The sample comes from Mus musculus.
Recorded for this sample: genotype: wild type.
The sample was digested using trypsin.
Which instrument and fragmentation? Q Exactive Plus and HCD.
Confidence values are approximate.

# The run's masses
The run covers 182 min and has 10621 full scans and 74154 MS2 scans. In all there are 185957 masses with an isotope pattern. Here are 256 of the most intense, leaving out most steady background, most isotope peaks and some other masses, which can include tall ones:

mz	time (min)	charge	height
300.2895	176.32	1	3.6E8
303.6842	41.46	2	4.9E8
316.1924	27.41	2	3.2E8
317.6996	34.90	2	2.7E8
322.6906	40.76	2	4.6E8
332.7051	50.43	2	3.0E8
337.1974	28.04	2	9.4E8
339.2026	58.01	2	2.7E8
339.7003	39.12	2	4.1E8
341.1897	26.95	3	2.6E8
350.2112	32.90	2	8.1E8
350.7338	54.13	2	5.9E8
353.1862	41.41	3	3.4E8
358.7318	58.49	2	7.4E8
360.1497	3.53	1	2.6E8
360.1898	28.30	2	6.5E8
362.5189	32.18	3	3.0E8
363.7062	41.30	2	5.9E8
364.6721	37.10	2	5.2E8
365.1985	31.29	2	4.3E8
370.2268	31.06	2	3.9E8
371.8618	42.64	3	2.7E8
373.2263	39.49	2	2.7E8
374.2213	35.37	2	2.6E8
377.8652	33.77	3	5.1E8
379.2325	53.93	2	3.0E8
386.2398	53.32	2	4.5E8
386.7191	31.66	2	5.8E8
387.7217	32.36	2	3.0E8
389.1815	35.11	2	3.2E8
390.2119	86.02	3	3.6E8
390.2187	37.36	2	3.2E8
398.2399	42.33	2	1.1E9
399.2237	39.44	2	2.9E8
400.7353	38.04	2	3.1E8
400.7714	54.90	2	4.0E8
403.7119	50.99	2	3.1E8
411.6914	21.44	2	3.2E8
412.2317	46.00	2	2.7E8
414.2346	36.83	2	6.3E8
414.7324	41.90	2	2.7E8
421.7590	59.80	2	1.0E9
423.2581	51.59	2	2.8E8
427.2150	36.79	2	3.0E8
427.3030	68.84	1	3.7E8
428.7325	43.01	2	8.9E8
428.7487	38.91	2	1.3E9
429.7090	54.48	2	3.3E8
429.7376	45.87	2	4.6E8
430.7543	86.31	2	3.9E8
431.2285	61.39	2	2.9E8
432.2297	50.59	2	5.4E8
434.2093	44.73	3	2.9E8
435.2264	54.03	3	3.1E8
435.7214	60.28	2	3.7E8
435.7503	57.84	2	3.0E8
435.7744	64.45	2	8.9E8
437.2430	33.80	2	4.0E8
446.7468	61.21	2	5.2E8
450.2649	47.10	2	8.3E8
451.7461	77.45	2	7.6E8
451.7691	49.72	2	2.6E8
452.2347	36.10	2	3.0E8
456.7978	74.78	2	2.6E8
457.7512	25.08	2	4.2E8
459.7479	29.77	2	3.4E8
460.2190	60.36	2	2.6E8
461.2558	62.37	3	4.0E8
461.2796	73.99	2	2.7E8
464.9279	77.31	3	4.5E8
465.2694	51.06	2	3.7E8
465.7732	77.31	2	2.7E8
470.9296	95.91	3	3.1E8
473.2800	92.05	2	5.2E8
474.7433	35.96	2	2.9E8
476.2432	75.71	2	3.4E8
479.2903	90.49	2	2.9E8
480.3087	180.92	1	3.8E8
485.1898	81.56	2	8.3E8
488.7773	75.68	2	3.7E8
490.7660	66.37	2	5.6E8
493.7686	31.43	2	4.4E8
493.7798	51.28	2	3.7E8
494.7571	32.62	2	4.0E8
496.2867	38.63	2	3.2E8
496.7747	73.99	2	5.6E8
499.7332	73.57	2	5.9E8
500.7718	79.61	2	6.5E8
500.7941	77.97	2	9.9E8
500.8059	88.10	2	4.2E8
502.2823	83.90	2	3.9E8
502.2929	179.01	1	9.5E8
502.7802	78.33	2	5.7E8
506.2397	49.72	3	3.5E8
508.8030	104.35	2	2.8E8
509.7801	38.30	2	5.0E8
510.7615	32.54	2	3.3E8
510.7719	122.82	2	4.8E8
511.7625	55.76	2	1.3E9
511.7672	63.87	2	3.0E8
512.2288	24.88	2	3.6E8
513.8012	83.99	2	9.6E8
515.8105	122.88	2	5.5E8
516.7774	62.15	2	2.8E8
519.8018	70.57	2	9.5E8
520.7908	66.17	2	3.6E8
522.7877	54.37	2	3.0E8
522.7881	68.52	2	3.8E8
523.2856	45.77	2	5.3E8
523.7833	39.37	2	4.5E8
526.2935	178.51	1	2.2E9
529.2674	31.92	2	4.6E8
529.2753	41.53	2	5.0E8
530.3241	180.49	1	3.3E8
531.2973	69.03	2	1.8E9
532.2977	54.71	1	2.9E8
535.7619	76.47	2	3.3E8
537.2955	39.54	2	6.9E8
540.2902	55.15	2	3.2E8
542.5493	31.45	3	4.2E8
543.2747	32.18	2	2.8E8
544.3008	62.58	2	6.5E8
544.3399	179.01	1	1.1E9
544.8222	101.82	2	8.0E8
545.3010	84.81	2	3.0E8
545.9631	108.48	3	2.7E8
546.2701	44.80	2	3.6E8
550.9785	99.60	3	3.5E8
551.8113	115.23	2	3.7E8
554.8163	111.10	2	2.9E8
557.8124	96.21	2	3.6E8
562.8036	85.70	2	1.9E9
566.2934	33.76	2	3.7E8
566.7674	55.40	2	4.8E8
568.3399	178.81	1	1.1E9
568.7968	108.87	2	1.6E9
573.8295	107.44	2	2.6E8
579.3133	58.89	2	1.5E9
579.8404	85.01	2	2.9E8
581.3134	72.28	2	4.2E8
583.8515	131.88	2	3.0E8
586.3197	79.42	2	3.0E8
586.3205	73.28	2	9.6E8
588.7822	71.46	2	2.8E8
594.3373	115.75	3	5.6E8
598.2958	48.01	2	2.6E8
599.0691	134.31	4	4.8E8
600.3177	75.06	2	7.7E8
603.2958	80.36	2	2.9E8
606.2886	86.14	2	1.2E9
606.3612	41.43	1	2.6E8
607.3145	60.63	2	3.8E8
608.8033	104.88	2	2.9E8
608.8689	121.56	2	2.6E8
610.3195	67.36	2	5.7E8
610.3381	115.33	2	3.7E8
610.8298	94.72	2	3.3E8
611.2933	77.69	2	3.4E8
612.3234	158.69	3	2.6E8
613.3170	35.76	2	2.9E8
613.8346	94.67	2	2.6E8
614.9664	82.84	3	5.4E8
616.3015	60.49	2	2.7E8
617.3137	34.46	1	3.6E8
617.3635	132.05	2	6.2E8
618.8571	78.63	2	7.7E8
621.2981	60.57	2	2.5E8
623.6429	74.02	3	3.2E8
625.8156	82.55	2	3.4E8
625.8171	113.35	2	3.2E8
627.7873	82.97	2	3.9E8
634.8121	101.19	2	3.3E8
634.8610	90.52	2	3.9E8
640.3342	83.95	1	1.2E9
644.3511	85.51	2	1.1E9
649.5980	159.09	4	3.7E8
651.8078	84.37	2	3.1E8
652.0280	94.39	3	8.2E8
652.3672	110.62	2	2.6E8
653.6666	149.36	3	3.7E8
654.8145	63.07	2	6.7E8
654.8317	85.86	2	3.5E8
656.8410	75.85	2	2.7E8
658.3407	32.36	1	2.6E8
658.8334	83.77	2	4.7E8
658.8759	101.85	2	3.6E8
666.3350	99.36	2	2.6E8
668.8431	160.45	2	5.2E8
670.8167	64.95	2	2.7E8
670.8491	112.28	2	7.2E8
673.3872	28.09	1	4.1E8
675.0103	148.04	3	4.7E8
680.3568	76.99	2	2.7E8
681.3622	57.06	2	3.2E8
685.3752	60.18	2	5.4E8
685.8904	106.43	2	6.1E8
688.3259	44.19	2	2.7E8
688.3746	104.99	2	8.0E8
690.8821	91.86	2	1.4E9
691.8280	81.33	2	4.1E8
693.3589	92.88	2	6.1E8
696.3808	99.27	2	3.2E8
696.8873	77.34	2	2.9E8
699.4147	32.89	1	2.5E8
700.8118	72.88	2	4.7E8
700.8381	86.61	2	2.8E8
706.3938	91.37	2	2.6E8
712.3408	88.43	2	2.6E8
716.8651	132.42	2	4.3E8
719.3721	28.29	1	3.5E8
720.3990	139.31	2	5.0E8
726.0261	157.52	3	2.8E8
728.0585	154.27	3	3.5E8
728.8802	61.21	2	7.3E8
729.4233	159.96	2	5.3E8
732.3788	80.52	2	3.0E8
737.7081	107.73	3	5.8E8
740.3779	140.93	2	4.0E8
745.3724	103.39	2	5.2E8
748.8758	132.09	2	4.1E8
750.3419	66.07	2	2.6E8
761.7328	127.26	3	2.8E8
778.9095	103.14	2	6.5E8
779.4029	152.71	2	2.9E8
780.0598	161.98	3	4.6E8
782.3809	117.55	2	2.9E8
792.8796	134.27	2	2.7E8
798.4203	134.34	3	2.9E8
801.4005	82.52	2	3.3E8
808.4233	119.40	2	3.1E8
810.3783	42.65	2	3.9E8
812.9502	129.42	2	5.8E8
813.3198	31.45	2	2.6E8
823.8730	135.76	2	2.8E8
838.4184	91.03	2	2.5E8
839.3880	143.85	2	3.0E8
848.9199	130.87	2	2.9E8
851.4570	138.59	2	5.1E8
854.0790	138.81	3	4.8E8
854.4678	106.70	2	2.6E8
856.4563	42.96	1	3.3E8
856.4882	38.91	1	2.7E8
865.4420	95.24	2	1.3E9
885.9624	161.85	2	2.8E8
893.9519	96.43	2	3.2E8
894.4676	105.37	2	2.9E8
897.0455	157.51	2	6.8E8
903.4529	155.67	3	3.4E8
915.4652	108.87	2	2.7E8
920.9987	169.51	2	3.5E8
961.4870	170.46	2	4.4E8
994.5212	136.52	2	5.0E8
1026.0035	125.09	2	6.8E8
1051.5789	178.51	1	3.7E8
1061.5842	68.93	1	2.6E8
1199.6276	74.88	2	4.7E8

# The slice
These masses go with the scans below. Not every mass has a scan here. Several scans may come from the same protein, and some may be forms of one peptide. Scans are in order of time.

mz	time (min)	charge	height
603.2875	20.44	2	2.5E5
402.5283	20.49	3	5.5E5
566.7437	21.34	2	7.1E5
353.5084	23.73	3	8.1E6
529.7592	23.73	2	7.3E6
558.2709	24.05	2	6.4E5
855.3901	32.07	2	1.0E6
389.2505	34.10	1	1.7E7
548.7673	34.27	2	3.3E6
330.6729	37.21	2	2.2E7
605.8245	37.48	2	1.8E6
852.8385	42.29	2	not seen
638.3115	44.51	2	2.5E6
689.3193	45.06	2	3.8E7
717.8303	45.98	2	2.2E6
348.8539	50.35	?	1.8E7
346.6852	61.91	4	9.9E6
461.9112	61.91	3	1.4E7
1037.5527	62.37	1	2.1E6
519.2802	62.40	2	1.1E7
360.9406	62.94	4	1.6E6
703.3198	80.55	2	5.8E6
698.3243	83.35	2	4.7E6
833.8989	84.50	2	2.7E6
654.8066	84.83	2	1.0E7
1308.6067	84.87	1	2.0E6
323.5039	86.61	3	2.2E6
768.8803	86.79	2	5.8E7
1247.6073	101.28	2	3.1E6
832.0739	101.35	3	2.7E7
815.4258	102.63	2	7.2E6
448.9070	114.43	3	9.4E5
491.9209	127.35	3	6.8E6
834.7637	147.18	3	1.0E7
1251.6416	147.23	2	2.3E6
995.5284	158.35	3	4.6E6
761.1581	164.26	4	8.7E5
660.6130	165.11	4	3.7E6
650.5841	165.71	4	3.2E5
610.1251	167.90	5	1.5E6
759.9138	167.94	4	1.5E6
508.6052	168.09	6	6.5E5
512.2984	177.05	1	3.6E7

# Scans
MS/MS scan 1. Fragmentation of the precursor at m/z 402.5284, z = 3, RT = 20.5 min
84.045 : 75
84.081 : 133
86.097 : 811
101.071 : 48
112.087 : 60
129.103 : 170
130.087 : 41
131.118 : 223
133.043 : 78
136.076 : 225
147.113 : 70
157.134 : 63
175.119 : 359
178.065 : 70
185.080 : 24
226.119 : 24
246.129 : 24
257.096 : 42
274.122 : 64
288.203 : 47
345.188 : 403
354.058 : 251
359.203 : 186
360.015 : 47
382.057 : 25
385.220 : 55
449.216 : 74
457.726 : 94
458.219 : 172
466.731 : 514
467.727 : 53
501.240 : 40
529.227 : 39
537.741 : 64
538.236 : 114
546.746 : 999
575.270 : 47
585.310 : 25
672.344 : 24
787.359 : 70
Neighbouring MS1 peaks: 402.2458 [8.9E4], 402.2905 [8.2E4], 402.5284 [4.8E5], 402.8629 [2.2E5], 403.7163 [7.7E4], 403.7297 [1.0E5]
Fragment annotation:
  175.119 y1 +R
  359.203 y3 +PS
  345.188 y6 2+ +SSR
  466.731 y8 2+ +QD
  546.746 y9 2+ +C(+57.02)
  274.122 b2 +LC(+57.02)
  585.310 y5-NH3
  672.344 y6-NH3
  457.726 y8-H2O 2+
  458.219 y8-NH3 2+
  537.741 y9-H2O 2+
  538.236 y9-NH3 2+
  246.129 a2
  84.045 Q-NH3 immonium
  86.097 L/I immonium
  101.071 Q immonium
  112.087 R-NH3 immonium
  133.043 C(cam) immonium
Shortlist:
#1 LC(+57.02)QDSSRPSR: firm

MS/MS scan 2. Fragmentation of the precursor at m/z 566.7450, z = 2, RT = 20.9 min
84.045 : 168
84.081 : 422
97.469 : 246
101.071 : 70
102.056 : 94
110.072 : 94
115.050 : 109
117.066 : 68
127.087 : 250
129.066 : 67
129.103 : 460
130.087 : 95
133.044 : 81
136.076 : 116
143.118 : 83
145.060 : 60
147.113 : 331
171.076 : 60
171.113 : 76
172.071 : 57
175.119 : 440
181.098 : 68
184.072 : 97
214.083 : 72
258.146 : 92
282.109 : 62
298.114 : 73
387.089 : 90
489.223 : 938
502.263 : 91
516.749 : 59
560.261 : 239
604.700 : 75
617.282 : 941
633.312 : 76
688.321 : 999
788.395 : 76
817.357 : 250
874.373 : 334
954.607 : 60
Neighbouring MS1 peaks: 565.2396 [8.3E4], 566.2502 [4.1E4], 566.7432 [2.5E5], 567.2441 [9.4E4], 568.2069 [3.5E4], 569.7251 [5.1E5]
Fragment annotation:
  175.119 y1 +R
  489.223 y4 +PC(+57.02)G
  560.261 y5 +A
  617.282 y6 +G
  688.321 y7 +A
  817.357 y8 +E
  115.050 b2 +GG
  172.071 b3 +G
  298.114 b5-H2O
  101.071 int AG-CO
  117.066 int GS-CO
  129.066 int AG
  145.060 int GS
  84.045 E-H2O immonium
  102.056 E immonium
  133.044 C(cam) immonium
Shortlist:
#1 GGGSGEAGAPC(+57.02)GR: firm

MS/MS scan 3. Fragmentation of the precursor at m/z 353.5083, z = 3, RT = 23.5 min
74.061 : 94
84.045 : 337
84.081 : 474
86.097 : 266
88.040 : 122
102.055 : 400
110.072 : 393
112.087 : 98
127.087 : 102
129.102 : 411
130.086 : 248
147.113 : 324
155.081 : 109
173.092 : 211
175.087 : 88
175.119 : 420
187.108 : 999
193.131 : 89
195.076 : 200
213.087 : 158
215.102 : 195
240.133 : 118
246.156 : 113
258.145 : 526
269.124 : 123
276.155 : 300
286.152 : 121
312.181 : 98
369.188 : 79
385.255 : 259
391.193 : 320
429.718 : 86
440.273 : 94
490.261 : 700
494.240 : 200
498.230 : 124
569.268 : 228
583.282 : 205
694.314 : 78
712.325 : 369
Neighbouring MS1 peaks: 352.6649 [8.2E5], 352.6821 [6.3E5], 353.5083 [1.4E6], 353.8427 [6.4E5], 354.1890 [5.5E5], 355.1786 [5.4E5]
Fragment annotation:
  147.113 y1 +K
  74.061 y1 2+
  276.155 y2 +E
  429.718 y7 2+
  494.240 y8 2+ +E
  569.268 b5
  129.102 y1-H2O
  130.086 y1-NH3
  258.145 y2-H2O
  173.092 a2
  369.188 int RPD
  498.230 int ERPD
  84.045 E-H2O immonium
  84.081 K-NH3 immonium
  88.040 D immonium
  102.055 E immonium
  112.087 R-NH3 immonium
Shortlist:
#1 AERPDVDEK: firm

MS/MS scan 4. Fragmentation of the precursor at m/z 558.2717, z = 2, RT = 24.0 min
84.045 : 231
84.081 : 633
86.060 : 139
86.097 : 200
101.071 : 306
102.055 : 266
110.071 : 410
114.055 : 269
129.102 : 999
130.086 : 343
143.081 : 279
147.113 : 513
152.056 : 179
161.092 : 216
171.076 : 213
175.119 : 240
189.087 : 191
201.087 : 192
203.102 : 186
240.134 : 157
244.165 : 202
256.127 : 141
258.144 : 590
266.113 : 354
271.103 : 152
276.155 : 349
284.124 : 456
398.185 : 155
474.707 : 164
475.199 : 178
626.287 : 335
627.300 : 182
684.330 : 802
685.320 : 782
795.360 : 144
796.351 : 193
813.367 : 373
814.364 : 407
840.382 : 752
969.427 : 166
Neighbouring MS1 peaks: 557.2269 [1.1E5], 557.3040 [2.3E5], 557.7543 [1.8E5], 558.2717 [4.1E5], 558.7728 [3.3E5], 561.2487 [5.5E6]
Fragment annotation: no assignments
Shortlist: unknown

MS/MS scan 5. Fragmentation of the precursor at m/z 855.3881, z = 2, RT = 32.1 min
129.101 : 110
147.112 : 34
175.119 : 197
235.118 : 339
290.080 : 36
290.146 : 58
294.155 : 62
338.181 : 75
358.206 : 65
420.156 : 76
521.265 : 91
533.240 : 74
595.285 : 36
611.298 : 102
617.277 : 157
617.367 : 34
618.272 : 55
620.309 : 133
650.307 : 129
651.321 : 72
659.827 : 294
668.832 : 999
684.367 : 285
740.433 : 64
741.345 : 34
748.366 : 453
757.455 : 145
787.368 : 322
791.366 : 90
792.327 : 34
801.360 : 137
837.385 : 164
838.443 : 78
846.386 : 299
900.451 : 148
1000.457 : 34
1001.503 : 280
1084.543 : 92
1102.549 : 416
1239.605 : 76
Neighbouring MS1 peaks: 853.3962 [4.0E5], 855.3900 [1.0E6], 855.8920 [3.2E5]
Fragment annotation:
  175.119 y1 +R
  521.265 y5
  650.307 y6 +E
  787.368 y7 +H
  900.451 y8 +L
  1001.503 y9 +T
  1102.549 y10 +T
  1239.605 y11 +H
  620.309 y11 2+
  668.832 y12 2+ +P
  1084.543 y10-H2O
  611.298 y11-H2O 2+
  659.827 y12-H2O 2+
  846.386 prec-H2O 2+
  235.118 int PH
Shortlist:
#1 EEDPHTTLHETASSR: firm

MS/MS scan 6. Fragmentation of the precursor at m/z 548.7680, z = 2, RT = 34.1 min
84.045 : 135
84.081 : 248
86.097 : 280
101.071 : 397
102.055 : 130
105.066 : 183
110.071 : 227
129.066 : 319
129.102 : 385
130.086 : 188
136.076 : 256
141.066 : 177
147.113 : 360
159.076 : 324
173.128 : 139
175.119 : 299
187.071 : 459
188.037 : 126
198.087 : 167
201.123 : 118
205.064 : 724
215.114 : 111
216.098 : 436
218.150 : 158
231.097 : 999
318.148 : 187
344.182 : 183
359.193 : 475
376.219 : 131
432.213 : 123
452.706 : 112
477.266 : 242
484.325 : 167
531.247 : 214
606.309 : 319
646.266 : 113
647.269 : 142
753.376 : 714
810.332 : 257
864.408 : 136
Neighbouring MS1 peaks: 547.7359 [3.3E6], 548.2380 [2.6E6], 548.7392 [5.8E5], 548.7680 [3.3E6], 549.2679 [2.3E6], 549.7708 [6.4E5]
Fragment annotation:
  147.113 y1 +K
  218.150 y2 +A
  376.219 y4 +SA
  477.266 y5 +T
  606.309 y6 +E
  753.376 y7 +F
  129.066 b2 +GA
  216.098 b3 +S
  129.102 y1-H2O
  130.086 y1-NH3
  201.123 y2-NH3
  359.193 y4-NH3
  864.408 y8-NH3
  432.213 y8-H2O 2+
  198.087 b3-H2O
  101.071 a2
  84.045 E-H2O immonium
  84.081 K-NH3 immonium
  102.055 E immonium
Shortlist:
#1 GASQFETSAAK: firm

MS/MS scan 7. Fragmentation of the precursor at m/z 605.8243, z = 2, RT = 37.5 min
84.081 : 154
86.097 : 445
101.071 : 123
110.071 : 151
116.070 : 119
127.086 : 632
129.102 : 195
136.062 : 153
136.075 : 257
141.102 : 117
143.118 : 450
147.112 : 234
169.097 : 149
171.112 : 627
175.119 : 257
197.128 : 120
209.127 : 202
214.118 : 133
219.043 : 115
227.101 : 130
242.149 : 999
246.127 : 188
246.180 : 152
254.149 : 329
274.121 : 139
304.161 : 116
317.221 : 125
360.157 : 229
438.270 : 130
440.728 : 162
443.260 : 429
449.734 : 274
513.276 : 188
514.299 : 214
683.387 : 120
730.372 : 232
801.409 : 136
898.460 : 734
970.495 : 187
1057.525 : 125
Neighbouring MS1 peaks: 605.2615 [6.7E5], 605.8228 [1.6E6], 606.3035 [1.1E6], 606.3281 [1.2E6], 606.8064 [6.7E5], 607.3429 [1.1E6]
Fragment annotation:
  147.112 y1 +K
  443.260 y4 +PQA
  514.299 y5 +A
  730.372 y7 +TD
  801.409 y8 +A
  898.460 y9 +P
  449.734 y9 2+
  171.112 b2 +AV
  242.149 b3 +A
  129.102 y1-H2O
  440.728 y9-H2O 2+
  143.118 a2
  141.102 int AP-CO
  169.097 int AP
  84.081 K-NH3 immonium
  101.071 Q immonium
Shortlist:
#1 AVAAPATDAPQAK: firm

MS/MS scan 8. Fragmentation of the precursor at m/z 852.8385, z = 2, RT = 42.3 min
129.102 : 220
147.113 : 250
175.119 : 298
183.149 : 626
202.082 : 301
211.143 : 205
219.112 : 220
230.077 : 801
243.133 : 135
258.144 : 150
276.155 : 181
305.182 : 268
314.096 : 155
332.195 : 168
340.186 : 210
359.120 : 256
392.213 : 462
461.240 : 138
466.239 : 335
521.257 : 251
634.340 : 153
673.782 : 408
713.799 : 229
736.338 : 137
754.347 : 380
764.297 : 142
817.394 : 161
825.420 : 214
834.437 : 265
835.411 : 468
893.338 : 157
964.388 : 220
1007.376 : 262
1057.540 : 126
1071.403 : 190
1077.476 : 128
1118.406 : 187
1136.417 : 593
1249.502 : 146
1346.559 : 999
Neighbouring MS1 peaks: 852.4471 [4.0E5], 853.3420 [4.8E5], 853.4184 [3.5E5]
Fragment annotation:
  147.113 y1 +K
  276.155 y2 +E
  764.297 y6
  893.338 y7 +E
  1007.376 y8 +N
  1136.417 y9 +E
  1249.502 y10 +I
  1346.559 y11 +P
  673.782 y11 2+
  230.077 b2 +(+57.02)-DG
  359.120 b3 +E
  129.102 y1-H2O
  258.144 y2-H2O
  1118.406 y9-H2O
  202.082 a2
  183.149 int PI-CO
  211.143 int PI
  243.133 int IE
  340.186 int EPI
Shortlist:
#1 (+57.02)-DGEPIENEEEDDEK: fair
#2 D(+57.02)GEPIENEEEDDEK: speculative

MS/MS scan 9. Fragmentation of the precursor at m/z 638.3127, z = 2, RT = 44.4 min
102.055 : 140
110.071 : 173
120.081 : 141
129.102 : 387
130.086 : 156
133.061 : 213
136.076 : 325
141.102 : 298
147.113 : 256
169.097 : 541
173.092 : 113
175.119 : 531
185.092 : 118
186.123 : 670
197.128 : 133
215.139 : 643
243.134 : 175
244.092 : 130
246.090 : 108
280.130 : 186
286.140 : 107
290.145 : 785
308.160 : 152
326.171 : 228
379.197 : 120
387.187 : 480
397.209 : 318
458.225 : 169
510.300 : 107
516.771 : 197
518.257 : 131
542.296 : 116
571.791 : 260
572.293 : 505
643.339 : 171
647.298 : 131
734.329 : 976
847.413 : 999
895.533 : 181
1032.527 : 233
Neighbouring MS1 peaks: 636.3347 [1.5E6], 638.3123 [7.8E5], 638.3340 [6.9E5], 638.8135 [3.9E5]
Fragment annotation:
  175.119 y1 +R
  290.145 y2 +D
  518.257 y4 +LD
  647.298 y5 +E
  734.329 y6 +S
  847.413 y7 +L
  1032.527 y8 +K(+57.02)
  516.771 y8 2+
  244.092 b2 +DQ
  542.296 b4 +K(+57.02)L
  571.791 y9-H2O 2+
  215.139 int EL-CO
  243.134 int EL
  102.055 E immonium
Shortlist:
#1 DQK(+57.02)LSELDDR: good

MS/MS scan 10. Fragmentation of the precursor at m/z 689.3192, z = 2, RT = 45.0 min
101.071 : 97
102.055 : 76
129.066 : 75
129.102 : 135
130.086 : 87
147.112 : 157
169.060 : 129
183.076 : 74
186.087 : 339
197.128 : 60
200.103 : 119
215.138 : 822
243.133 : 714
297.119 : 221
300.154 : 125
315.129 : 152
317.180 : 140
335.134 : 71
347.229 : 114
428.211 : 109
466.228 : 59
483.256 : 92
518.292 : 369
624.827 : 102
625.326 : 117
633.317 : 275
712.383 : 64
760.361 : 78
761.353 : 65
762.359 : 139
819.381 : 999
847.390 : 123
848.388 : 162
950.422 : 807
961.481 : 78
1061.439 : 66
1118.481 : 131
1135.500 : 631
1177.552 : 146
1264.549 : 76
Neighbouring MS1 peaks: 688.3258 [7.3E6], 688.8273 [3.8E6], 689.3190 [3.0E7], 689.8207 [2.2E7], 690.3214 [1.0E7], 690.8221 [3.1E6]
Fragment annotation:
  147.112 y1 +K
  347.229 y3 +SI
  518.292 y5 +GN
  633.317 y6 +D
  762.359 y7 +E
  819.381 y8 +G
  950.422 y9 +M
  1135.500 y11 +GQ
  1264.549 y12 +E
  243.133 b2 +LE
  300.154 b3 +G
  428.211 b4 +Q
  129.102 y1-H2O
  130.086 y1-NH3
  1118.481 y11-NH3
  215.138 a2
  186.087 int GQ
  297.119 int EGQ-H2O
  315.129 int EGQ
  101.071 Q immonium
  102.055 E immonium
Shortlist:
#1 LEGQMGEDGNSIK: firm

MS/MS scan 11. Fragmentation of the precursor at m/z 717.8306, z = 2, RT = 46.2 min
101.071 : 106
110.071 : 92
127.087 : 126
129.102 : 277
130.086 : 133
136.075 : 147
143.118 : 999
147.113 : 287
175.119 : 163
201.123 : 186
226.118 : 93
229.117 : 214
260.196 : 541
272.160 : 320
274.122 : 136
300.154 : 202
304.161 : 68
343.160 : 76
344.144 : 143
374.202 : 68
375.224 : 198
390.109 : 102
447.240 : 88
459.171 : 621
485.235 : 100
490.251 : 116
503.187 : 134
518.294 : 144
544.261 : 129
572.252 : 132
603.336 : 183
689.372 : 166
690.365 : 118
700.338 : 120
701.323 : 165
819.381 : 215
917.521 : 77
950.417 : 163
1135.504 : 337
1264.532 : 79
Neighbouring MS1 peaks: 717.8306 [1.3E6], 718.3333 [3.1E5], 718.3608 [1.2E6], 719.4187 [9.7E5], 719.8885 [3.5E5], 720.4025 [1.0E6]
Compared with scan 10, this peptide measures about 57.02 Da heavier. Recurring here: scan 10's y1, y5, y8, y9, y11 and y12. Shifted by that mass: scan 10's b2 to 300.154, b4 to 485.235.
Fragment annotation:
  147.113 y1 +K
  260.196 y2 +I
  518.294 y5 +GNS
  819.381 y8 +GED
  950.417 y9 +M
  1135.504 y11 +GQ
  1264.532 y12 +E
  300.154 b2 +(+57.02)-LE
  485.235 b4 +GQ
  129.102 y1-H2O
  130.086 y1-NH3
  143.118 a1
  272.160 a2
  201.123 int SI
  101.071 Q immonium
Shortlist:
#1 (+57.02)-LEGQMGEDGNSIK: fair

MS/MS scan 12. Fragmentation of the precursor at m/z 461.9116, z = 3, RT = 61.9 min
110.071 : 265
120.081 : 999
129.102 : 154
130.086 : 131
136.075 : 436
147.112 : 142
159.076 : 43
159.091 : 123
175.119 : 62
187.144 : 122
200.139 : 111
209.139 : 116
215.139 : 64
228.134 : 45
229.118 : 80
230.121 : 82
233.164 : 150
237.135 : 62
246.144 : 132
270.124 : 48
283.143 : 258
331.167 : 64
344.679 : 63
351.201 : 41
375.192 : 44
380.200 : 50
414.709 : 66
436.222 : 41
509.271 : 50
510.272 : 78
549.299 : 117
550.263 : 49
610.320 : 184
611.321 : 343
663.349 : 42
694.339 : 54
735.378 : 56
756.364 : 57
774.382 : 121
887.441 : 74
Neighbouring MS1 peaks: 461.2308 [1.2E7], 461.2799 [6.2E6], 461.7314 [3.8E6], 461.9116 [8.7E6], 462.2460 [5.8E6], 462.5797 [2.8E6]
Fragment annotation:
  147.112 y1 +K
  436.222 y4 +ASM
  550.263 y5 +N
  663.349 y6 +L
  887.441 y8 +SH
  375.192 y10 3+ +HV
  510.272 b9 2+
  129.102 y1-H2O
  130.086 y1-NH3
  610.320 y11-NH3 2+
  233.164 a2
  159.076 int AS
  200.139 int LN-CO
  209.139 int HV-CO
  228.134 int LN
  237.135 int HV
  110.071 H immonium
  120.081 F immonium
Shortlist:
#1 FIHVSHLNASMK: firm

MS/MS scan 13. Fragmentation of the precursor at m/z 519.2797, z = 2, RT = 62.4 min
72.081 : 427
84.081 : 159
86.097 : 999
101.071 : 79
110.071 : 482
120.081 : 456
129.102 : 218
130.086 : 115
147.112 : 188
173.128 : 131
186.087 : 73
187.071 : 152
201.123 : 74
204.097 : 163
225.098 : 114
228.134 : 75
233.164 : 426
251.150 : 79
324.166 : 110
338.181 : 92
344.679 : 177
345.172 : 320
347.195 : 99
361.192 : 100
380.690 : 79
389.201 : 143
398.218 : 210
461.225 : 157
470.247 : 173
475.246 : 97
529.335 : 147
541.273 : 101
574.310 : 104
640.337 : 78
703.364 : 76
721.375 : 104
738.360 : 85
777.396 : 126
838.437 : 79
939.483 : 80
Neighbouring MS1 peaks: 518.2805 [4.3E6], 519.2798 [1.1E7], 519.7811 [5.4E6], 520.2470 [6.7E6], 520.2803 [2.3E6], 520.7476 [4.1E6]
Fragment annotation:
  204.097 y2 +NA
  541.273 y5 +SHL
  640.337 y6 +V
  777.396 y7 +H
  389.201 y7 2+
  398.218 b3 +FIH
  721.375 b6 +VSH
  361.192 b6 2+
  186.087 y2-H2O
  187.071 y2-NH3
  380.690 y7-NH3 2+
  703.364 b6-H2O
  233.164 a2
  225.098 int SH
  228.134 int LN
  251.150 int IH
  324.166 int HVS
  338.181 int SHL
  461.225 int HVSH
  72.081 V immonium
  86.097 L/I immonium
  110.071 H immonium
  120.081 F immonium
Shortlist:
#1 FIHVSHLNA: firm

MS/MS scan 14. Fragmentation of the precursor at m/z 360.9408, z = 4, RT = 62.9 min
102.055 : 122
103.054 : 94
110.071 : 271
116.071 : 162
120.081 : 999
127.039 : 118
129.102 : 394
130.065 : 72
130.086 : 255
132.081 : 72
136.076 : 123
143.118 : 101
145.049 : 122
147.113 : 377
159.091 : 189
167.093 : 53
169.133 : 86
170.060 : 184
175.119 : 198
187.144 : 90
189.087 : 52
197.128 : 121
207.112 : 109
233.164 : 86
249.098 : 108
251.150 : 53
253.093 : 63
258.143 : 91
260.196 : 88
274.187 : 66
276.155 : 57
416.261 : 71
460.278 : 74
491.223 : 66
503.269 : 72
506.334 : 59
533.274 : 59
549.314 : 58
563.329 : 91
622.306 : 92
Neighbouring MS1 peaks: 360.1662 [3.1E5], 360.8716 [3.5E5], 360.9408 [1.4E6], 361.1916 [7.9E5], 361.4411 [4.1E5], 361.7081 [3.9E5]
Fragment annotation:
  147.113 y1 +K
  503.269 b8 2+
  129.102 y1-H2O
  130.086 y1-NH3
  110.071 H immonium
  120.081 F immonium
Shortlist:
#1 (+57.02)-FIHVSHLNASMK: speculative
#2 FIHVSH(+57.02)LNASMK: speculative
#3 FIH(+57.02)VSHLNASMK: speculative

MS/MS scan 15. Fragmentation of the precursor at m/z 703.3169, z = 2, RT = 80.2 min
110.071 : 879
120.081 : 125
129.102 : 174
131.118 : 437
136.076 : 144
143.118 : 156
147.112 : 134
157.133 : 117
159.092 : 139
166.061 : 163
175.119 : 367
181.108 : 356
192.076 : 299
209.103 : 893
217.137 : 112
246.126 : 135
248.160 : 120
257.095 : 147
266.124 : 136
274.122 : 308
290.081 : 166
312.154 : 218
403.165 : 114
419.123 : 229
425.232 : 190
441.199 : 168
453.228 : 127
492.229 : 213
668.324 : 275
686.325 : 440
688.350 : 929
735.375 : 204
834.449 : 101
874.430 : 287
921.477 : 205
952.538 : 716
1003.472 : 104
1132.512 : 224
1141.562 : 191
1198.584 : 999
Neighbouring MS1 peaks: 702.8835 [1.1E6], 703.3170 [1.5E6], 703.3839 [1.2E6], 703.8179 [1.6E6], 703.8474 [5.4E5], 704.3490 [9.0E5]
Fragment annotation:
  147.112 y1 +K
  248.160 y2 +T
  492.229 y4 +DE
  688.350 y6 +PV
  874.430 y7 +W
  1003.472 y8 +E
  1132.512 y9 +E
  274.122 b2 +LC(+57.02)
  403.165 b3 +E
  129.102 y1-H2O
  246.126 a2
  312.154 int PVD
  419.123 int C(+57.02)EE
  441.199 int PVDE
  159.092 W immonium
Shortlist:
#1 LC(+57.02)EEWPVDETK: firm

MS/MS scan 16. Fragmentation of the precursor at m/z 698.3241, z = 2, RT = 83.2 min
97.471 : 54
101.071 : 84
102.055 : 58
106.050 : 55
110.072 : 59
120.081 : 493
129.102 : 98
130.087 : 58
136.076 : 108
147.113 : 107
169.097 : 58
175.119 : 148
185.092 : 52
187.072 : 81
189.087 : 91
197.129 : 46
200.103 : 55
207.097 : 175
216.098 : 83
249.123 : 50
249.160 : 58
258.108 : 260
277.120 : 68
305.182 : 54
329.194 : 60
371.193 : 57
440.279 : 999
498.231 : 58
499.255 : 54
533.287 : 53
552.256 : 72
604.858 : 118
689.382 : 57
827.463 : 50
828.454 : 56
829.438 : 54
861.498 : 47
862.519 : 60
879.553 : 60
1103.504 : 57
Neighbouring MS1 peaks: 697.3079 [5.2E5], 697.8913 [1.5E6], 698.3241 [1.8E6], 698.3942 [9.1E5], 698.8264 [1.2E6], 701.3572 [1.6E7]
Fragment annotation:
  106.050 y1 +S
  207.097 y2 +T
  187.072 b2 +AD
  258.108 b3 +A
  371.193 b4 +L
  499.255 b5 +Q
  189.087 y2-H2O
  200.103 int AGA
  216.098 int GAS
  101.071 Q immonium
  102.055 E immonium
  120.081 F immonium
Shortlist:
#1 ADALQAGASQFETS: good

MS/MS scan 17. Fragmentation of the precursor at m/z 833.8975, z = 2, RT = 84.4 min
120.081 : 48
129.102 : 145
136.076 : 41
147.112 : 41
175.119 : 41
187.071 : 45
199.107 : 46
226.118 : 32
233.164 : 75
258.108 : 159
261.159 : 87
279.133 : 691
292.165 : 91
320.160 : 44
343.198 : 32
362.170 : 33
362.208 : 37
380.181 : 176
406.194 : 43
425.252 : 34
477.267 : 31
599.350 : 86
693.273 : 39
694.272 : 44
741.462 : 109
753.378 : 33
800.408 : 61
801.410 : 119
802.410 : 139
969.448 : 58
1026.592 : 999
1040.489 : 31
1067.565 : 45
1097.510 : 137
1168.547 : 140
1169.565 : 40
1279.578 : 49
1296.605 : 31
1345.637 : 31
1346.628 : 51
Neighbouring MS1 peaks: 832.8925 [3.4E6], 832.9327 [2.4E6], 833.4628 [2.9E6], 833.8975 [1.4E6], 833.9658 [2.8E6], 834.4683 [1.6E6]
Relative to scan 6, this peptide measures about 570.26 Da heavier. Shared peaks include scan 6's y1, y5 and y7.
Fragment annotation:
  147.112 y1 +K
  477.267 y5
  753.378 y7 +FE
  969.448 y9 +SQ(+0.98)
  1040.489 y10 +A
  1097.510 y11 +G
  1168.547 y12 +A
  1296.605 y13 +Q
  187.071 b2 +AD
  258.108 b3 +A
  129.102 y1-H2O
  1279.578 y13-NH3
  120.081 F immonium
Shortlist:
#1 ADALQAGASQ(+0.98)FETSAAK: good

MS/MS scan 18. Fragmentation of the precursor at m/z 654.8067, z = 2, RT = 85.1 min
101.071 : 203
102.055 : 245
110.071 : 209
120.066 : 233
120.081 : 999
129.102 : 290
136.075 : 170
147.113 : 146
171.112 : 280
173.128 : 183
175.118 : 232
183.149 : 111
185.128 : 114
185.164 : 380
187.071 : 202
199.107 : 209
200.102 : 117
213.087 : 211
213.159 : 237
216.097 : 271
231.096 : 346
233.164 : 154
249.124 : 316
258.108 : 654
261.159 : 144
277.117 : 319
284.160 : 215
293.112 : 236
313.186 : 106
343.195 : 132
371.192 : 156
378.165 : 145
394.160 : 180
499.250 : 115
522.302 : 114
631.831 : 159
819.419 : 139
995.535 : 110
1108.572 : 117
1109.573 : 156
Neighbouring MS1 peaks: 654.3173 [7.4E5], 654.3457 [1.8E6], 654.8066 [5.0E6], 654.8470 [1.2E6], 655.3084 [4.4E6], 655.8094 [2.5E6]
Against scan 16, this peptide measures about 87.03 Da lighter. Shared peaks include that scan's b2, b3, b4 and b5. Moved by the same mass: scan 16's y2 to 120.066 (y1 here).
Fragment annotation:
  120.066 y1 +T
  187.071 b2 +AD
  258.108 b3 +A
  371.192 b4 +L
  499.250 b5 +Q
  102.055 y1-H2O
  231.096 y2-H2O
  378.165 y3-H2O
  343.195 a4
  200.102 int AGA
  216.097 int GAS
  313.186 int ALQ
  101.071 Q immonium
  120.081 F immonium
Shortlist:
#1 ADALQAGASQFET: good

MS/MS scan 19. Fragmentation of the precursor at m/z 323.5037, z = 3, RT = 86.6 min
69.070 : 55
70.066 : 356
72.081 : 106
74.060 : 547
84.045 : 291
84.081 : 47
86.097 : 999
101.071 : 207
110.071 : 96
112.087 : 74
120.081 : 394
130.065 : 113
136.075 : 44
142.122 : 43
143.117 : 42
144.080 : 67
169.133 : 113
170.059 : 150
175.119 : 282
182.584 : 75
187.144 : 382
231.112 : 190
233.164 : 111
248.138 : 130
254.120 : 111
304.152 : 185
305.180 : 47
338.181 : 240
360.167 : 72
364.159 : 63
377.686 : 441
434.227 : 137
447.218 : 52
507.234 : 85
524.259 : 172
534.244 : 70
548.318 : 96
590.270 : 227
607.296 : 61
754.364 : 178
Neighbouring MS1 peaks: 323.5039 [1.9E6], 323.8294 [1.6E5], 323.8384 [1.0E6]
Fragment annotation:
  74.060 y1 2+ +K
  364.159 y3 +C(+57.02)G
  182.584 y3 2+
  607.296 y5 +KD
  304.152 y5 2+
  754.364 y6 +F
  377.686 y6 2+
  434.227 y7 2+ +I
  590.270 y5-NH3
  187.144 a2
  84.081 K-NH3 immonium
  86.097 L/I immonium
  120.081 F immonium
Shortlist:
#1 TIFKDC(+57.02)GK: tentative
#2 TIERYMR: speculative

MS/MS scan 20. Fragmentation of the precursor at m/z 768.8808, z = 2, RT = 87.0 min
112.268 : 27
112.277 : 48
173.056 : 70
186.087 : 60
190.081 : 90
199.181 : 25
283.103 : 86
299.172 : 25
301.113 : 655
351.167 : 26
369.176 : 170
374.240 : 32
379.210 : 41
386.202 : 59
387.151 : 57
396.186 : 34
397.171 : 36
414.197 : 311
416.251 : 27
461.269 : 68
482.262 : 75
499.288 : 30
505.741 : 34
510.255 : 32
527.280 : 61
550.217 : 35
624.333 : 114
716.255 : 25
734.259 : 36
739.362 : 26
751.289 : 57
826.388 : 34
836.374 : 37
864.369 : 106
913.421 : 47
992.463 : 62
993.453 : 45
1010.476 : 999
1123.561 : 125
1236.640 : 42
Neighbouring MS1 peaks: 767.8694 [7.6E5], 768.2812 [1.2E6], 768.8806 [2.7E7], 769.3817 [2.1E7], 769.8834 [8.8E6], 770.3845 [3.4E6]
Fragment annotation:
  374.240 y3 +NIK
  461.269 y4 +S
  739.362 y6 +N(+0.98)Y
  826.388 y7 +S
  1010.476 y9 +PS
  505.741 y9 2+
  1123.561 y10 +L
  1236.640 y11 +L
  173.056 b2 +DG
  301.113 b3 +Q
  414.197 b4 +L
  527.280 b5 +L
  624.333 b6 +P
  913.421 b9 +SSN(+0.98)
  992.463 y9-H2O
  993.453 y9-NH3
  283.103 b3-H2O
  396.186 b4-H2O
  397.171 b4-NH3
  510.255 b5-NH3
  386.202 a4
  499.288 a5
  186.087 int GQ
  299.172 int GQL
  387.151 int PSSN(+0.98)
Shortlist:
#1 DGQLLPSSN(+0.98)YSNIK: firm

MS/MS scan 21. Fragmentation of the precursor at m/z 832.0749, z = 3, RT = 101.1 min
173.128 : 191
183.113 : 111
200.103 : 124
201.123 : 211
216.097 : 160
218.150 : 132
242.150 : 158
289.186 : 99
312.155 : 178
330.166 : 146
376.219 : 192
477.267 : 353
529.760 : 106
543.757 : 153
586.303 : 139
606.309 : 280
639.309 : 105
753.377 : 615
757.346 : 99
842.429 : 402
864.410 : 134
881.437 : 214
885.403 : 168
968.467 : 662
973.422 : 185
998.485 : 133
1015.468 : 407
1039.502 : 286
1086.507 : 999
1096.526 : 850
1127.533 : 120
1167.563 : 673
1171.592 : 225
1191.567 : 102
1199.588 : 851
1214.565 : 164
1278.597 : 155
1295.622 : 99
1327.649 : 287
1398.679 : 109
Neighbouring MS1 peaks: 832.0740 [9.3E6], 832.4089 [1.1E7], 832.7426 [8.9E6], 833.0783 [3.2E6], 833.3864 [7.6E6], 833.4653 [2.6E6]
Compared with scan 6, the neutral mass is about 1397.68 Da heavier. Shared peaks include that scan's y2, y4, y5, y6 and y7.
Fragment annotation:
  218.150 y2 +AK
  289.186 y3 +A
  376.219 y4 +S
  477.267 y5 +T
  606.309 y6 +E
  753.377 y7 +F
  881.437 y8 +Q
  968.467 y9 +S
  1039.502 y10 +A
  1096.526 y11 +G
  1167.563 y12 +A
  1295.622 y13 +Q
  201.123 b2 +LS
  330.166 b3 +E
  1015.468 b9
  1086.507 b10 +A
  543.757 b10 2+
  1199.588 b11 +L
  1327.649 b12 +Q
  1398.679 b13 +A
  864.410 y8-NH3
  1278.597 y13-NH3
  639.309 y13-H2O 2+
  183.113 b2-H2O
  312.155 b3-H2O
  173.128 a2
  1171.592 a11
  200.103 int QA
  216.097 int SQ
  242.150 int LQ
Shortlist:
#1 LSELDDRADALQAGASQFETSAAK: firm

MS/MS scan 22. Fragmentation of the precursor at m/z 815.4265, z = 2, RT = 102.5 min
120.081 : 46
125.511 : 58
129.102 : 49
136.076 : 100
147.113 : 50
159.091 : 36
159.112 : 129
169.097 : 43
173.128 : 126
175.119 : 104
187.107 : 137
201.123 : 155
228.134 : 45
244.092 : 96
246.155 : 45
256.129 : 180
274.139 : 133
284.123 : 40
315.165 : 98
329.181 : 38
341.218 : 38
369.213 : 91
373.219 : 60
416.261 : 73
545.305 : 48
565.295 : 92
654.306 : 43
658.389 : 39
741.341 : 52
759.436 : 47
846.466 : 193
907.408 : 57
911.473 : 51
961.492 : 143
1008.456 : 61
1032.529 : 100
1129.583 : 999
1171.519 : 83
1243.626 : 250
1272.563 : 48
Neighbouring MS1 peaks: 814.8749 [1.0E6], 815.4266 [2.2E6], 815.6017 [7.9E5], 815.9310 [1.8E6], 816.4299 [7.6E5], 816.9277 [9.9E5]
Fragment annotation:
  175.119 y1 +R
  246.155 y2 +A
  416.261 y4 +AV
  545.305 y5 +E
  658.389 y6 +L
  759.436 y7 +T
  846.466 y8 +S
  961.492 y9 +D
  1032.529 y10 +A
  1129.583 y11 +P
  565.295 y11 2+
  1243.626 y12 +N
  187.107 b2 +SV
  274.139 b3 +S
  169.097 b2-H2O
  256.129 b3-H2O
  369.213 b4-H2O
  159.112 a2
  173.128 int SL-CO
  201.123 int SL
  228.134 int LN
  284.123 int PAD
  315.165 int SLN
Shortlist:
#1 SVSLNPADSTLEAVAR: firm

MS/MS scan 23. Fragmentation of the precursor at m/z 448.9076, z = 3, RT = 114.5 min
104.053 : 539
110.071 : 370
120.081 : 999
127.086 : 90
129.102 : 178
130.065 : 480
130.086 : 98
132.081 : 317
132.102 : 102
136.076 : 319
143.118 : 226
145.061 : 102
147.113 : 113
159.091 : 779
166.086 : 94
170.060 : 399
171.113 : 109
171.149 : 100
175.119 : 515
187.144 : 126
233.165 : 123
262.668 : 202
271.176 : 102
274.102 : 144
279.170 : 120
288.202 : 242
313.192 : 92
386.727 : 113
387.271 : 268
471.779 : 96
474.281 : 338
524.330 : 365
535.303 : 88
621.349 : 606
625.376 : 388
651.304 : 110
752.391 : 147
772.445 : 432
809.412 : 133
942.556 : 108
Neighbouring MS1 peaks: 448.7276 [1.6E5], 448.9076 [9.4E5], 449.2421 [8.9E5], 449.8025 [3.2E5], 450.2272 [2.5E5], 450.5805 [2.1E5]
Fragment annotation:
  175.119 y1 +R
  288.202 y2 +L
  387.271 y3 +V
  524.330 y4 +H
  262.668 y4 2+
  625.376 y5 +T
  313.192 y5 2+
  772.445 y6 +F
  386.727 y6 2+
  942.556 y8 +GL
  471.779 y8 2+
  271.176 y2-NH3
  143.118 int GL-CO
  171.113 int GL
  274.102 int TDG
  110.071 H immonium
  120.081 F immonium
  159.091 W immonium
Shortlist:
#1 WTDGLFTHVLR: firm

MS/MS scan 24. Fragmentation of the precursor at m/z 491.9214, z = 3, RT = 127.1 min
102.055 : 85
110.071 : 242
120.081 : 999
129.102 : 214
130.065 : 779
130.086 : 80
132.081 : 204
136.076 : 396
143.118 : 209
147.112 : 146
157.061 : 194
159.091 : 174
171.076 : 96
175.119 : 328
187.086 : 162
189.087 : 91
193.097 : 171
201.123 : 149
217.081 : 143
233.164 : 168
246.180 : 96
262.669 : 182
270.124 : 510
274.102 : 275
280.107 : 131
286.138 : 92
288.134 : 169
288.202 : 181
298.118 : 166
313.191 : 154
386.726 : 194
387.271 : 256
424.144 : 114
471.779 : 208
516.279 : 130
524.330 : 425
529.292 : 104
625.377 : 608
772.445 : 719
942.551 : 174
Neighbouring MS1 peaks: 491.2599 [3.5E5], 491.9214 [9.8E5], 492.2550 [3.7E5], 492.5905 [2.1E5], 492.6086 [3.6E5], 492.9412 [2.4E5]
Relative to scan 23, this peptide measures about 129.04 Da heavier. Shared peaks include that scan's y4, y4 2+, y5, y5 2+, y6, y6 2+, y8 and y8 2+.
Fragment annotation:
  175.119 y1 +R
  288.202 y2 +L
  387.271 y3 +V
  524.330 y4 +H
  262.669 y4 2+
  625.377 y5 +T
  313.191 y5 2+
  772.445 y6 +F
  386.726 y6 2+
  942.551 y8 +GL
  471.779 y8 2+
  529.292 y9 2+ +D
  298.118 b2-H2O
  102.055 a1
  288.134 a2
  189.087 int TD-CO
  217.081 int TD
  274.102 int TDG
  286.138 int DGL
  110.071 H immonium
  120.081 F immonium
  159.091 W immonium
Shortlist:
#1 EWTDGLFTHVLR: firm

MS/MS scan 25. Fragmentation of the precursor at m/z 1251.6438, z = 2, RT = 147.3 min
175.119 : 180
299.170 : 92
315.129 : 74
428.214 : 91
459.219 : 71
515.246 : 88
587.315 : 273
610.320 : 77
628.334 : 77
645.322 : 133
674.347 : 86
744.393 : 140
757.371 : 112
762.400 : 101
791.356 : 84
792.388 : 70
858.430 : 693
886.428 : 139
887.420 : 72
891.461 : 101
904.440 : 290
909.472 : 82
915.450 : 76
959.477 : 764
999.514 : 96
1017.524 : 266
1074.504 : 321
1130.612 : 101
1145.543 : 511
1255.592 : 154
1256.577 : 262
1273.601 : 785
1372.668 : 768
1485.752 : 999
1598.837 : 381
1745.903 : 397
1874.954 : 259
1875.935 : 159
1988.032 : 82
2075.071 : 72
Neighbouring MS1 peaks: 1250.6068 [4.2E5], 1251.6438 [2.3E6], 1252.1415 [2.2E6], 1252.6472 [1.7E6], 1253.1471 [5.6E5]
Fragment annotation:
  175.119 y1 +R
  587.315 y5
  674.347 y6 +S
  858.430 y8 +PS
  959.477 y9 +T
  1074.504 y10 +D
  1145.543 y11 +A
  1273.601 y12 +Q
  1372.668 y13 +V
  1485.752 y14 +L
  1598.837 y15 +I
  1745.903 y16 +F
  1874.954 y17 +E
  1988.032 y18 +L
  2075.071 y19 +S
  299.170 b3 +IGQ
  428.214 b4 +E
  515.246 b5 +S
  628.334 b6 +L
  757.371 b7 +E
  904.440 b8 +F
  1017.524 b9 +I
  1130.612 b10 +L
  1255.592 y12-H2O
  1256.577 y12-NH3
  610.320 b6-H2O
  886.428 b8-H2O
  887.420 b8-NH3
  999.514 b9-H2O
  315.129 int GQE
Shortlist:
#1 IGQESLEFILVQADTPSSPSIDR: firm

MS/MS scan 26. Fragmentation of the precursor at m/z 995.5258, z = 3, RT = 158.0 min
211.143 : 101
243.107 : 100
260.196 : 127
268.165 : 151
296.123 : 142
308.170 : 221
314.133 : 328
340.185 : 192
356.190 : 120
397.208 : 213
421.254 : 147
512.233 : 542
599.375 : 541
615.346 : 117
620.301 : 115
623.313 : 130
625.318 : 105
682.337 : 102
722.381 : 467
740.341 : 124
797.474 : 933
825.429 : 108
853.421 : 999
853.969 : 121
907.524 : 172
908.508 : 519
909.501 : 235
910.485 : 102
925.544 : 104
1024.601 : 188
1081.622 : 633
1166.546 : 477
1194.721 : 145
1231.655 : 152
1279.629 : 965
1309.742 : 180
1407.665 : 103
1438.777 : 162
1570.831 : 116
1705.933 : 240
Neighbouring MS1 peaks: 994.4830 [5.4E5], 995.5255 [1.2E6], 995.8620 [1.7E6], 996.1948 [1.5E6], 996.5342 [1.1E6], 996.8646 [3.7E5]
Fragment annotation:
  260.196 y2 +LK
  599.375 y5 +PLE
  797.474 y7 +PT
  1024.601 y9 +VQ
  1081.622 y10 +G
  1309.742 y12 +DL
  1438.777 y13 +E
  1705.933 y16 +PGL
  308.170 b2 +(+57.02)-IH
  421.254 b3 +I
  623.313 b5 +SD
  722.381 b6 +V
  853.421 b7 +M
  1166.546 b10 +PTD
  1279.629 b11 +L
  907.524 y8-H2O
  908.508 y8-NH3
  825.429 a7
  211.143 int LP
  268.165 int LPG
  296.123 int PTD-H2O
  314.133 int PTD
  340.185 int PLE
  397.208 int PGLE
  512.233 int PGLED
  625.318 int PGLEDL
Shortlist:
#1 (+57.02)-IHISDVMPTDLPGLEDLGVQPTPLELK: tentative
#2 IH(+57.02)ISDVMPTDLPGLEDLGVQPTPLELK: speculative

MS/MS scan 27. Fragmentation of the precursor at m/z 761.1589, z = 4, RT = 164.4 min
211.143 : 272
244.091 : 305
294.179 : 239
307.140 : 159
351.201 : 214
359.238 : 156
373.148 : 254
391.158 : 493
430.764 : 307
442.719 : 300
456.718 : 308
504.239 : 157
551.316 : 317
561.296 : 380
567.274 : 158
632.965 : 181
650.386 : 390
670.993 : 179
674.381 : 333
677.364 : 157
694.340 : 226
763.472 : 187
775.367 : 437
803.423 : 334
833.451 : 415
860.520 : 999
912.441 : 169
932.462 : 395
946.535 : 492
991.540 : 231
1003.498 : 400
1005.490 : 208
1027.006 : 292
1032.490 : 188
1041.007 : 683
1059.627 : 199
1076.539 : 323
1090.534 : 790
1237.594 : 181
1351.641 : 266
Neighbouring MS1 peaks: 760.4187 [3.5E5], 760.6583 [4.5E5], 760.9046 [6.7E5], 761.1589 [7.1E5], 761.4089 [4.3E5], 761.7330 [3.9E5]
Fragment annotation:
  294.179 y2 +FK
  351.201 y3 +G
  551.316 y5 +SL
  650.386 y6 +V
  763.472 y7 +L
  860.520 y8 +P
  430.764 y8 2+
  775.367 b6
  912.441 b7 +H
  456.718 b7 2+
  632.965 b14 3+
  1005.490 b15 2+ +L
  1041.007 b16 2+ +A
  694.340 b16 3+
  1090.534 b17 2+ +V
  946.535 y16-H2O 2+
  1032.490 b16-NH3 2+
  211.143 int PL
Shortlist:
#1 EDRFLNHFANYRWFLAVPLVSLGFK picked at isotope +2: good

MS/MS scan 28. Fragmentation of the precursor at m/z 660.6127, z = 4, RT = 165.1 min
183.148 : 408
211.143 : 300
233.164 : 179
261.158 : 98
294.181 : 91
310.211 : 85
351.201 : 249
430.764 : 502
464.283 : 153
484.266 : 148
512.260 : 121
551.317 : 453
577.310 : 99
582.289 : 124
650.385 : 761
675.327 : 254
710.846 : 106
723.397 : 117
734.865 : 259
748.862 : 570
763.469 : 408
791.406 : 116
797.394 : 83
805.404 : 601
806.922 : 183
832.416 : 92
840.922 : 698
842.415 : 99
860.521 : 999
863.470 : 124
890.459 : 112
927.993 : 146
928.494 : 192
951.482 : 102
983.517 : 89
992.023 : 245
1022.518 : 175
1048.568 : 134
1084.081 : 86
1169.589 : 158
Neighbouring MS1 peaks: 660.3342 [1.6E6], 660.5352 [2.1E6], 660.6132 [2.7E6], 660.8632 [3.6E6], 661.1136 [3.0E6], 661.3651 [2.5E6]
Fragment annotation:
  294.181 y2 +FK
  351.201 y3 +G
  464.283 y4 +L
  551.317 y5 +S
  650.385 y6 +V
  763.469 y7 +L
  860.521 y8 +P
  430.764 y8 2+
  261.158 b2 +FL
  512.260 b4 +NH
  582.289 b9 2+
  675.327 b10 2+ +W
  748.862 b11 2+ +F
  805.404 b12 2+ +L
  840.922 b13 2+ +A
  890.459 b14 2+ +V
  832.416 b13-NH3 2+
  233.164 a2
  484.266 a4
  183.148 int PL-CO
  211.143 int PL
  310.211 int VPL
Shortlist:
#1 FLNHFANYRWFLAVPLVSLGFK: firm

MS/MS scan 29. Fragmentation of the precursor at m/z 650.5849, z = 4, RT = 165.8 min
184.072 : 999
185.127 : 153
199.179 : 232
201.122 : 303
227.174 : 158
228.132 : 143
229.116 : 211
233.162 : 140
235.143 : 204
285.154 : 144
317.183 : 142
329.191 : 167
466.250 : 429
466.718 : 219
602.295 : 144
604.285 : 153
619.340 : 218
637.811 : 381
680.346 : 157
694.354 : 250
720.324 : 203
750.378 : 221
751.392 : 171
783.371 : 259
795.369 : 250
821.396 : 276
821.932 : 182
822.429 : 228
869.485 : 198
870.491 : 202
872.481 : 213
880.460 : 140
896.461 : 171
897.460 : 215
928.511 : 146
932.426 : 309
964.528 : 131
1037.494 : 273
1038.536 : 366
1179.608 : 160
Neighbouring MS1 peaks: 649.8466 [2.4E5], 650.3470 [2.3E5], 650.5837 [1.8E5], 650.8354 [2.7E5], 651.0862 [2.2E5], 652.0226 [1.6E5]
Fragment annotation:
  329.191 y3 +PGR
  466.250 y4 +H
  680.346 y6 +VD
  795.369 y7 +D
  932.426 y8 +H
  466.718 y8 2+
  602.295 y11 2+ +ATV
  637.811 y12 2+ +A
  694.354 y13 2+ +I
  821.932 y16 2+ +AAL
  822.429 y16 2+ isotope
Shortlist:
#1 GSLDQLDEVAALIAATVHDVDHPGR: good

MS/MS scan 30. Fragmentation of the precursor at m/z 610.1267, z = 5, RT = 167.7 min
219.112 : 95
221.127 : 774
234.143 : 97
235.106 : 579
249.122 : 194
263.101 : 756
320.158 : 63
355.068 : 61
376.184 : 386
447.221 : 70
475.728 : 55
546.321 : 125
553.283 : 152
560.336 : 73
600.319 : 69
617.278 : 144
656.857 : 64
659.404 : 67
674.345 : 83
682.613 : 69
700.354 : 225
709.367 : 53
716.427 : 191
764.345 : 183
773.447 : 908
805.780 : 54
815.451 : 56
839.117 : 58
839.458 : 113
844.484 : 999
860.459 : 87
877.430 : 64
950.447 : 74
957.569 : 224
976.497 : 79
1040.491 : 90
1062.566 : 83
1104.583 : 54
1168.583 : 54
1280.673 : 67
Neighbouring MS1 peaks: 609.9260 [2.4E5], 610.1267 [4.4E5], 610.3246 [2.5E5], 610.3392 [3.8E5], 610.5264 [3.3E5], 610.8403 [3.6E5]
Fragment annotation:
  617.278 y5
  764.345 y6 +F
  877.430 y7 +I
  1040.491 y8 +Y
  1168.583 y9 +K
  860.459 y21 3+
  249.122 b2 +TF
  320.158 b3 +A
  553.283 y5-CH4SO
  976.497 y8-CH4SO
  1104.583 y9-CH4SO
  221.127 a2
Shortlist:
#1 TFAFTGPNRYLLFHLVKYIFGM(+15.99)THR picked at isotope +1: good

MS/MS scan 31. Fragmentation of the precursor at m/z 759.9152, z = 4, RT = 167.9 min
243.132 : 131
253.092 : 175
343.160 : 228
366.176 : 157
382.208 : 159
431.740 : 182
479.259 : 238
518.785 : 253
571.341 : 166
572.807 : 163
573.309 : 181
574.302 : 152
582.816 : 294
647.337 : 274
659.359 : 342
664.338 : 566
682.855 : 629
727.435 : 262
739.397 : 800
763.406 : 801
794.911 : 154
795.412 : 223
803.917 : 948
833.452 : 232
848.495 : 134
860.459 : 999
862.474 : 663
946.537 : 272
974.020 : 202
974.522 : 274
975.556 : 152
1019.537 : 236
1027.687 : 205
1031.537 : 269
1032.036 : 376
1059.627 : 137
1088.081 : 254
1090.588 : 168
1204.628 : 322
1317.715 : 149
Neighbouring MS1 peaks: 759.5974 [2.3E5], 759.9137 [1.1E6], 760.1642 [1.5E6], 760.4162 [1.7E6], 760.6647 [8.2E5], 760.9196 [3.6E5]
Fragment annotation:
  727.435 y5
  518.785 y8 2+ +PPD
  582.816 y9 2+ +Q
  647.337 y10 2+ +E
  682.855 y11 2+ +A
  739.397 y12 2+ +L
  803.917 y13 2+ +E
  860.459 y14 2+ +L
  974.020 y16 2+ +NL
  1031.537 y17 2+ +D
  1088.081 y18 2+ +L
  253.092 b2 +HD
  366.176 b3 +L
  479.259 b4 +I
  664.338 b6 +GQ
  763.406 b7 +V
  382.208 b7 2+
  862.474 b8 +V
  431.740 b8 2+
  975.556 b9 +L
  1090.588 b10 +D
  1204.628 b11 +N
  1317.715 b12 +L
  659.359 b12 2+
  1019.537 y8-NH3
  574.302 y9-NH3 2+
  794.911 y13-H2O 2+
  243.132 int LE
  343.160 int LDN
  795.412 y13-H2O 2+ isotope
  974.522 y16 2+ isotope
  1032.036 y17 2+ isotope
Shortlist:
#1 HDLIGQVVLDNLLELAEQPPDRPLWR: firm

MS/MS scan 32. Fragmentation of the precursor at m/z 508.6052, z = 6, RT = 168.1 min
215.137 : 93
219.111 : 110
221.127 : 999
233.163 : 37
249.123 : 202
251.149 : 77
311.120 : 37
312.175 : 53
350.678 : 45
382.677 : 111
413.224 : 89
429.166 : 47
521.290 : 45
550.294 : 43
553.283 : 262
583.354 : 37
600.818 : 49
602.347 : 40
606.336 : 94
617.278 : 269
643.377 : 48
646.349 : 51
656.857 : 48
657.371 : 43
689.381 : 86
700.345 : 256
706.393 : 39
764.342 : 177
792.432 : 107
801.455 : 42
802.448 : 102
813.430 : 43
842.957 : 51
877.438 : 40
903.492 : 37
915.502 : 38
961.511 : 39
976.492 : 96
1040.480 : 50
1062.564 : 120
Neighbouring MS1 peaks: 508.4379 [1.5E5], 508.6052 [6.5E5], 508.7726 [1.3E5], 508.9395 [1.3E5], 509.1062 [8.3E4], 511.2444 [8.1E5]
Fragment annotation:
  312.175 y2 +HR
  413.224 y3 +T
  617.278 y5 +GM(+15.99)
  764.342 y6 +F
  382.677 y6 2+
  877.438 y7 +I
  1040.480 y8 +Y
  249.123 b2 +TF
  553.283 y5-CH4SO
  700.345 y6-CH4SO
  350.678 y6-CH4SO 2+
  813.430 y7-CH4SO
  976.492 y8-CH4SO
  221.127 a2
  219.111 int FA
  251.149 int HL
Shortlist:
#1 TFAFTGPNRYLLFHLVKYIFGM(+15.99)THR picked at isotope +1: good

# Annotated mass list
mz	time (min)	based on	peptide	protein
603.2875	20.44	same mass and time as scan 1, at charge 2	LC(+57.02)QDSSRPSR	Dclk2
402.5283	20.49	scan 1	LC(+57.02)QDSSRPSR	Dclk2
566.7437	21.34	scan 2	GGGSGEAGAPC(+57.02)GR	Syt3
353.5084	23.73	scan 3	AERPDVDEK	Dync1h1
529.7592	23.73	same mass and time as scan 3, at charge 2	AERPDVDEK	Dync1h1
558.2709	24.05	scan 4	no label	-
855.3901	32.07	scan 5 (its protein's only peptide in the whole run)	EEDPHTTLHETASSR	Plpp1 (rests on one peptide)
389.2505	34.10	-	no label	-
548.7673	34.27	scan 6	GASQFETSAAK	Vamp2 (or a close relative)
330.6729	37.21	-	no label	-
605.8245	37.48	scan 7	AVAAPATDAPQAK	Ncam1
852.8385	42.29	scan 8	(+57.02)-DGEPIENEEEDDEK (uncertain)	Ncam1, if the peptide is right
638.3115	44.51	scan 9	DQK(+57.02)LSELDDR	Vamp2 (or a close relative)
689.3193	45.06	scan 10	LEGQMGEDGNSIK	Ncam1
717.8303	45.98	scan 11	(+57.02)-LEGQMGEDGNSIK (uncertain)	Ncam1, if the peptide is right
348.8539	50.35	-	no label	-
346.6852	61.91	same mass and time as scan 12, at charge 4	FIHVSHLNASMK	Ndufa9
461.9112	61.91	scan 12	FIHVSHLNASMK	Ndufa9
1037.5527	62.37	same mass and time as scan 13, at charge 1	FIHVSHLNA	Ndufa9
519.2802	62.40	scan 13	FIHVSHLNA	Ndufa9
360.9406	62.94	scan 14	(+57.02)-FIHVSHLNASMK (only a guess)	Ndufa9, if the peptide is right
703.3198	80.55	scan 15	LC(+57.02)EEWPVDETK	Uqcc2
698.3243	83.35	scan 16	ADALQAGASQFETS	Vamp2 (or a close relative)
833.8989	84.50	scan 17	ADALQAGASQ(+0.98)FETSAAK	Vamp2 (or a close relative)
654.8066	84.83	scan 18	ADALQAGASQFET	Vamp2 (or a close relative)
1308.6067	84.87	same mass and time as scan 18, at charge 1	ADALQAGASQFET	Vamp2 (or a close relative)
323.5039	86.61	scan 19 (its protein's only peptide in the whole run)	TIFKDC(+57.02)GK (only a guess)	Ganc, if the peptide is right (rests on one peptide)
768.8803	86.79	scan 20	DGQLLPSSN(+0.98)YSNIK	Ncam1
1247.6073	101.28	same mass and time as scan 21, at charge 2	LSELDDRADALQAGASQFETSAAK	Vamp2 (or a close relative)
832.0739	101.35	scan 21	LSELDDRADALQAGASQFETSAAK	Vamp2 (or a close relative)
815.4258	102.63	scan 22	SVSLNPADSTLEAVAR	Ndufa11
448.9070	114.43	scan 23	WTDGLFTHVLR	Dync1h1
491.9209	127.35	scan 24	EWTDGLFTHVLR	Dync1h1
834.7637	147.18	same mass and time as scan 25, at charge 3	IGQESLEFILVQADTPSSPSIDR	Ncam1
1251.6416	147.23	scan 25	IGQESLEFILVQADTPSSPSIDR	Ncam1
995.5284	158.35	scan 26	(+57.02)-IHISDVMPTDLPGLEDLGVQPTPLELK (uncertain)	Ndufa9, if the peptide is right
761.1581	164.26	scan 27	EDRFLNHFANYRWFLAVPLVSLGFK picked at isotope +2	Ndufa9
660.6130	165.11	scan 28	FLNHFANYRWFLAVPLVSLGFK	Ndufa9
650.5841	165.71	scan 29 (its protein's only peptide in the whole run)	GSLDQLDEVAALIAATVHDVDHPGR	Pde8b (rests on one peptide)
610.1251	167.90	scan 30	TFAFTGPNRYLLFHLVKYIFGM(+15.99)THR picked at isotope +1	Ndufa9
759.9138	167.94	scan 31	HDLIGQVVLDNLLELAEQPPDRPLWR	Syt3
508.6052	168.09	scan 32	TFAFTGPNRYLLFHLVKYIFGM(+15.99)THR picked at isotope +1	Ndufa9
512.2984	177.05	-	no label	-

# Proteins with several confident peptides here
- Scans 2 and 31: 2 peptides of Synaptotagmin-3 (Syt3, O35681). These scans cover residues 287-299 and 392-417 of its 587 residues.
- Scans 3, 23 and 24: 3 peptides of Cytoplasmic dynein 1 heavy chain 1 (Dync1h1, Q9JHU4). These scans cover residues 2272-2283 and 3717-3725 of its 4644 residues.
- Scans 6, 9, 16, 17, 18 and 21: 6 peptides of Vesicle-associated membrane protein 2 (Vamp2, P63044). These scans cover residues 57-83 of its 116 residues. Each could also come from a close relative.
- Scans 7, 10, 20 and 25: 4 peptides of Neural cell adhesion molecule 1 (Ncam1, P13595). These scans cover residues 442-455, 486-508, 607-619 and 962-974 of its 1115 residues. Scans 8 and 11 may belong here too.
- Scans 12, 13, 27, 28, 30 and 32: 5 peptides of NADH dehydrogenase [ubiquinone] 1 alpha subcomplex subunit 9, mitochondrial (Ndufa9, Q9DC69). These scans cover residues 164-175, 210-234 and 262-286 of its 377 residues. Scans 14 and 26 may belong here too.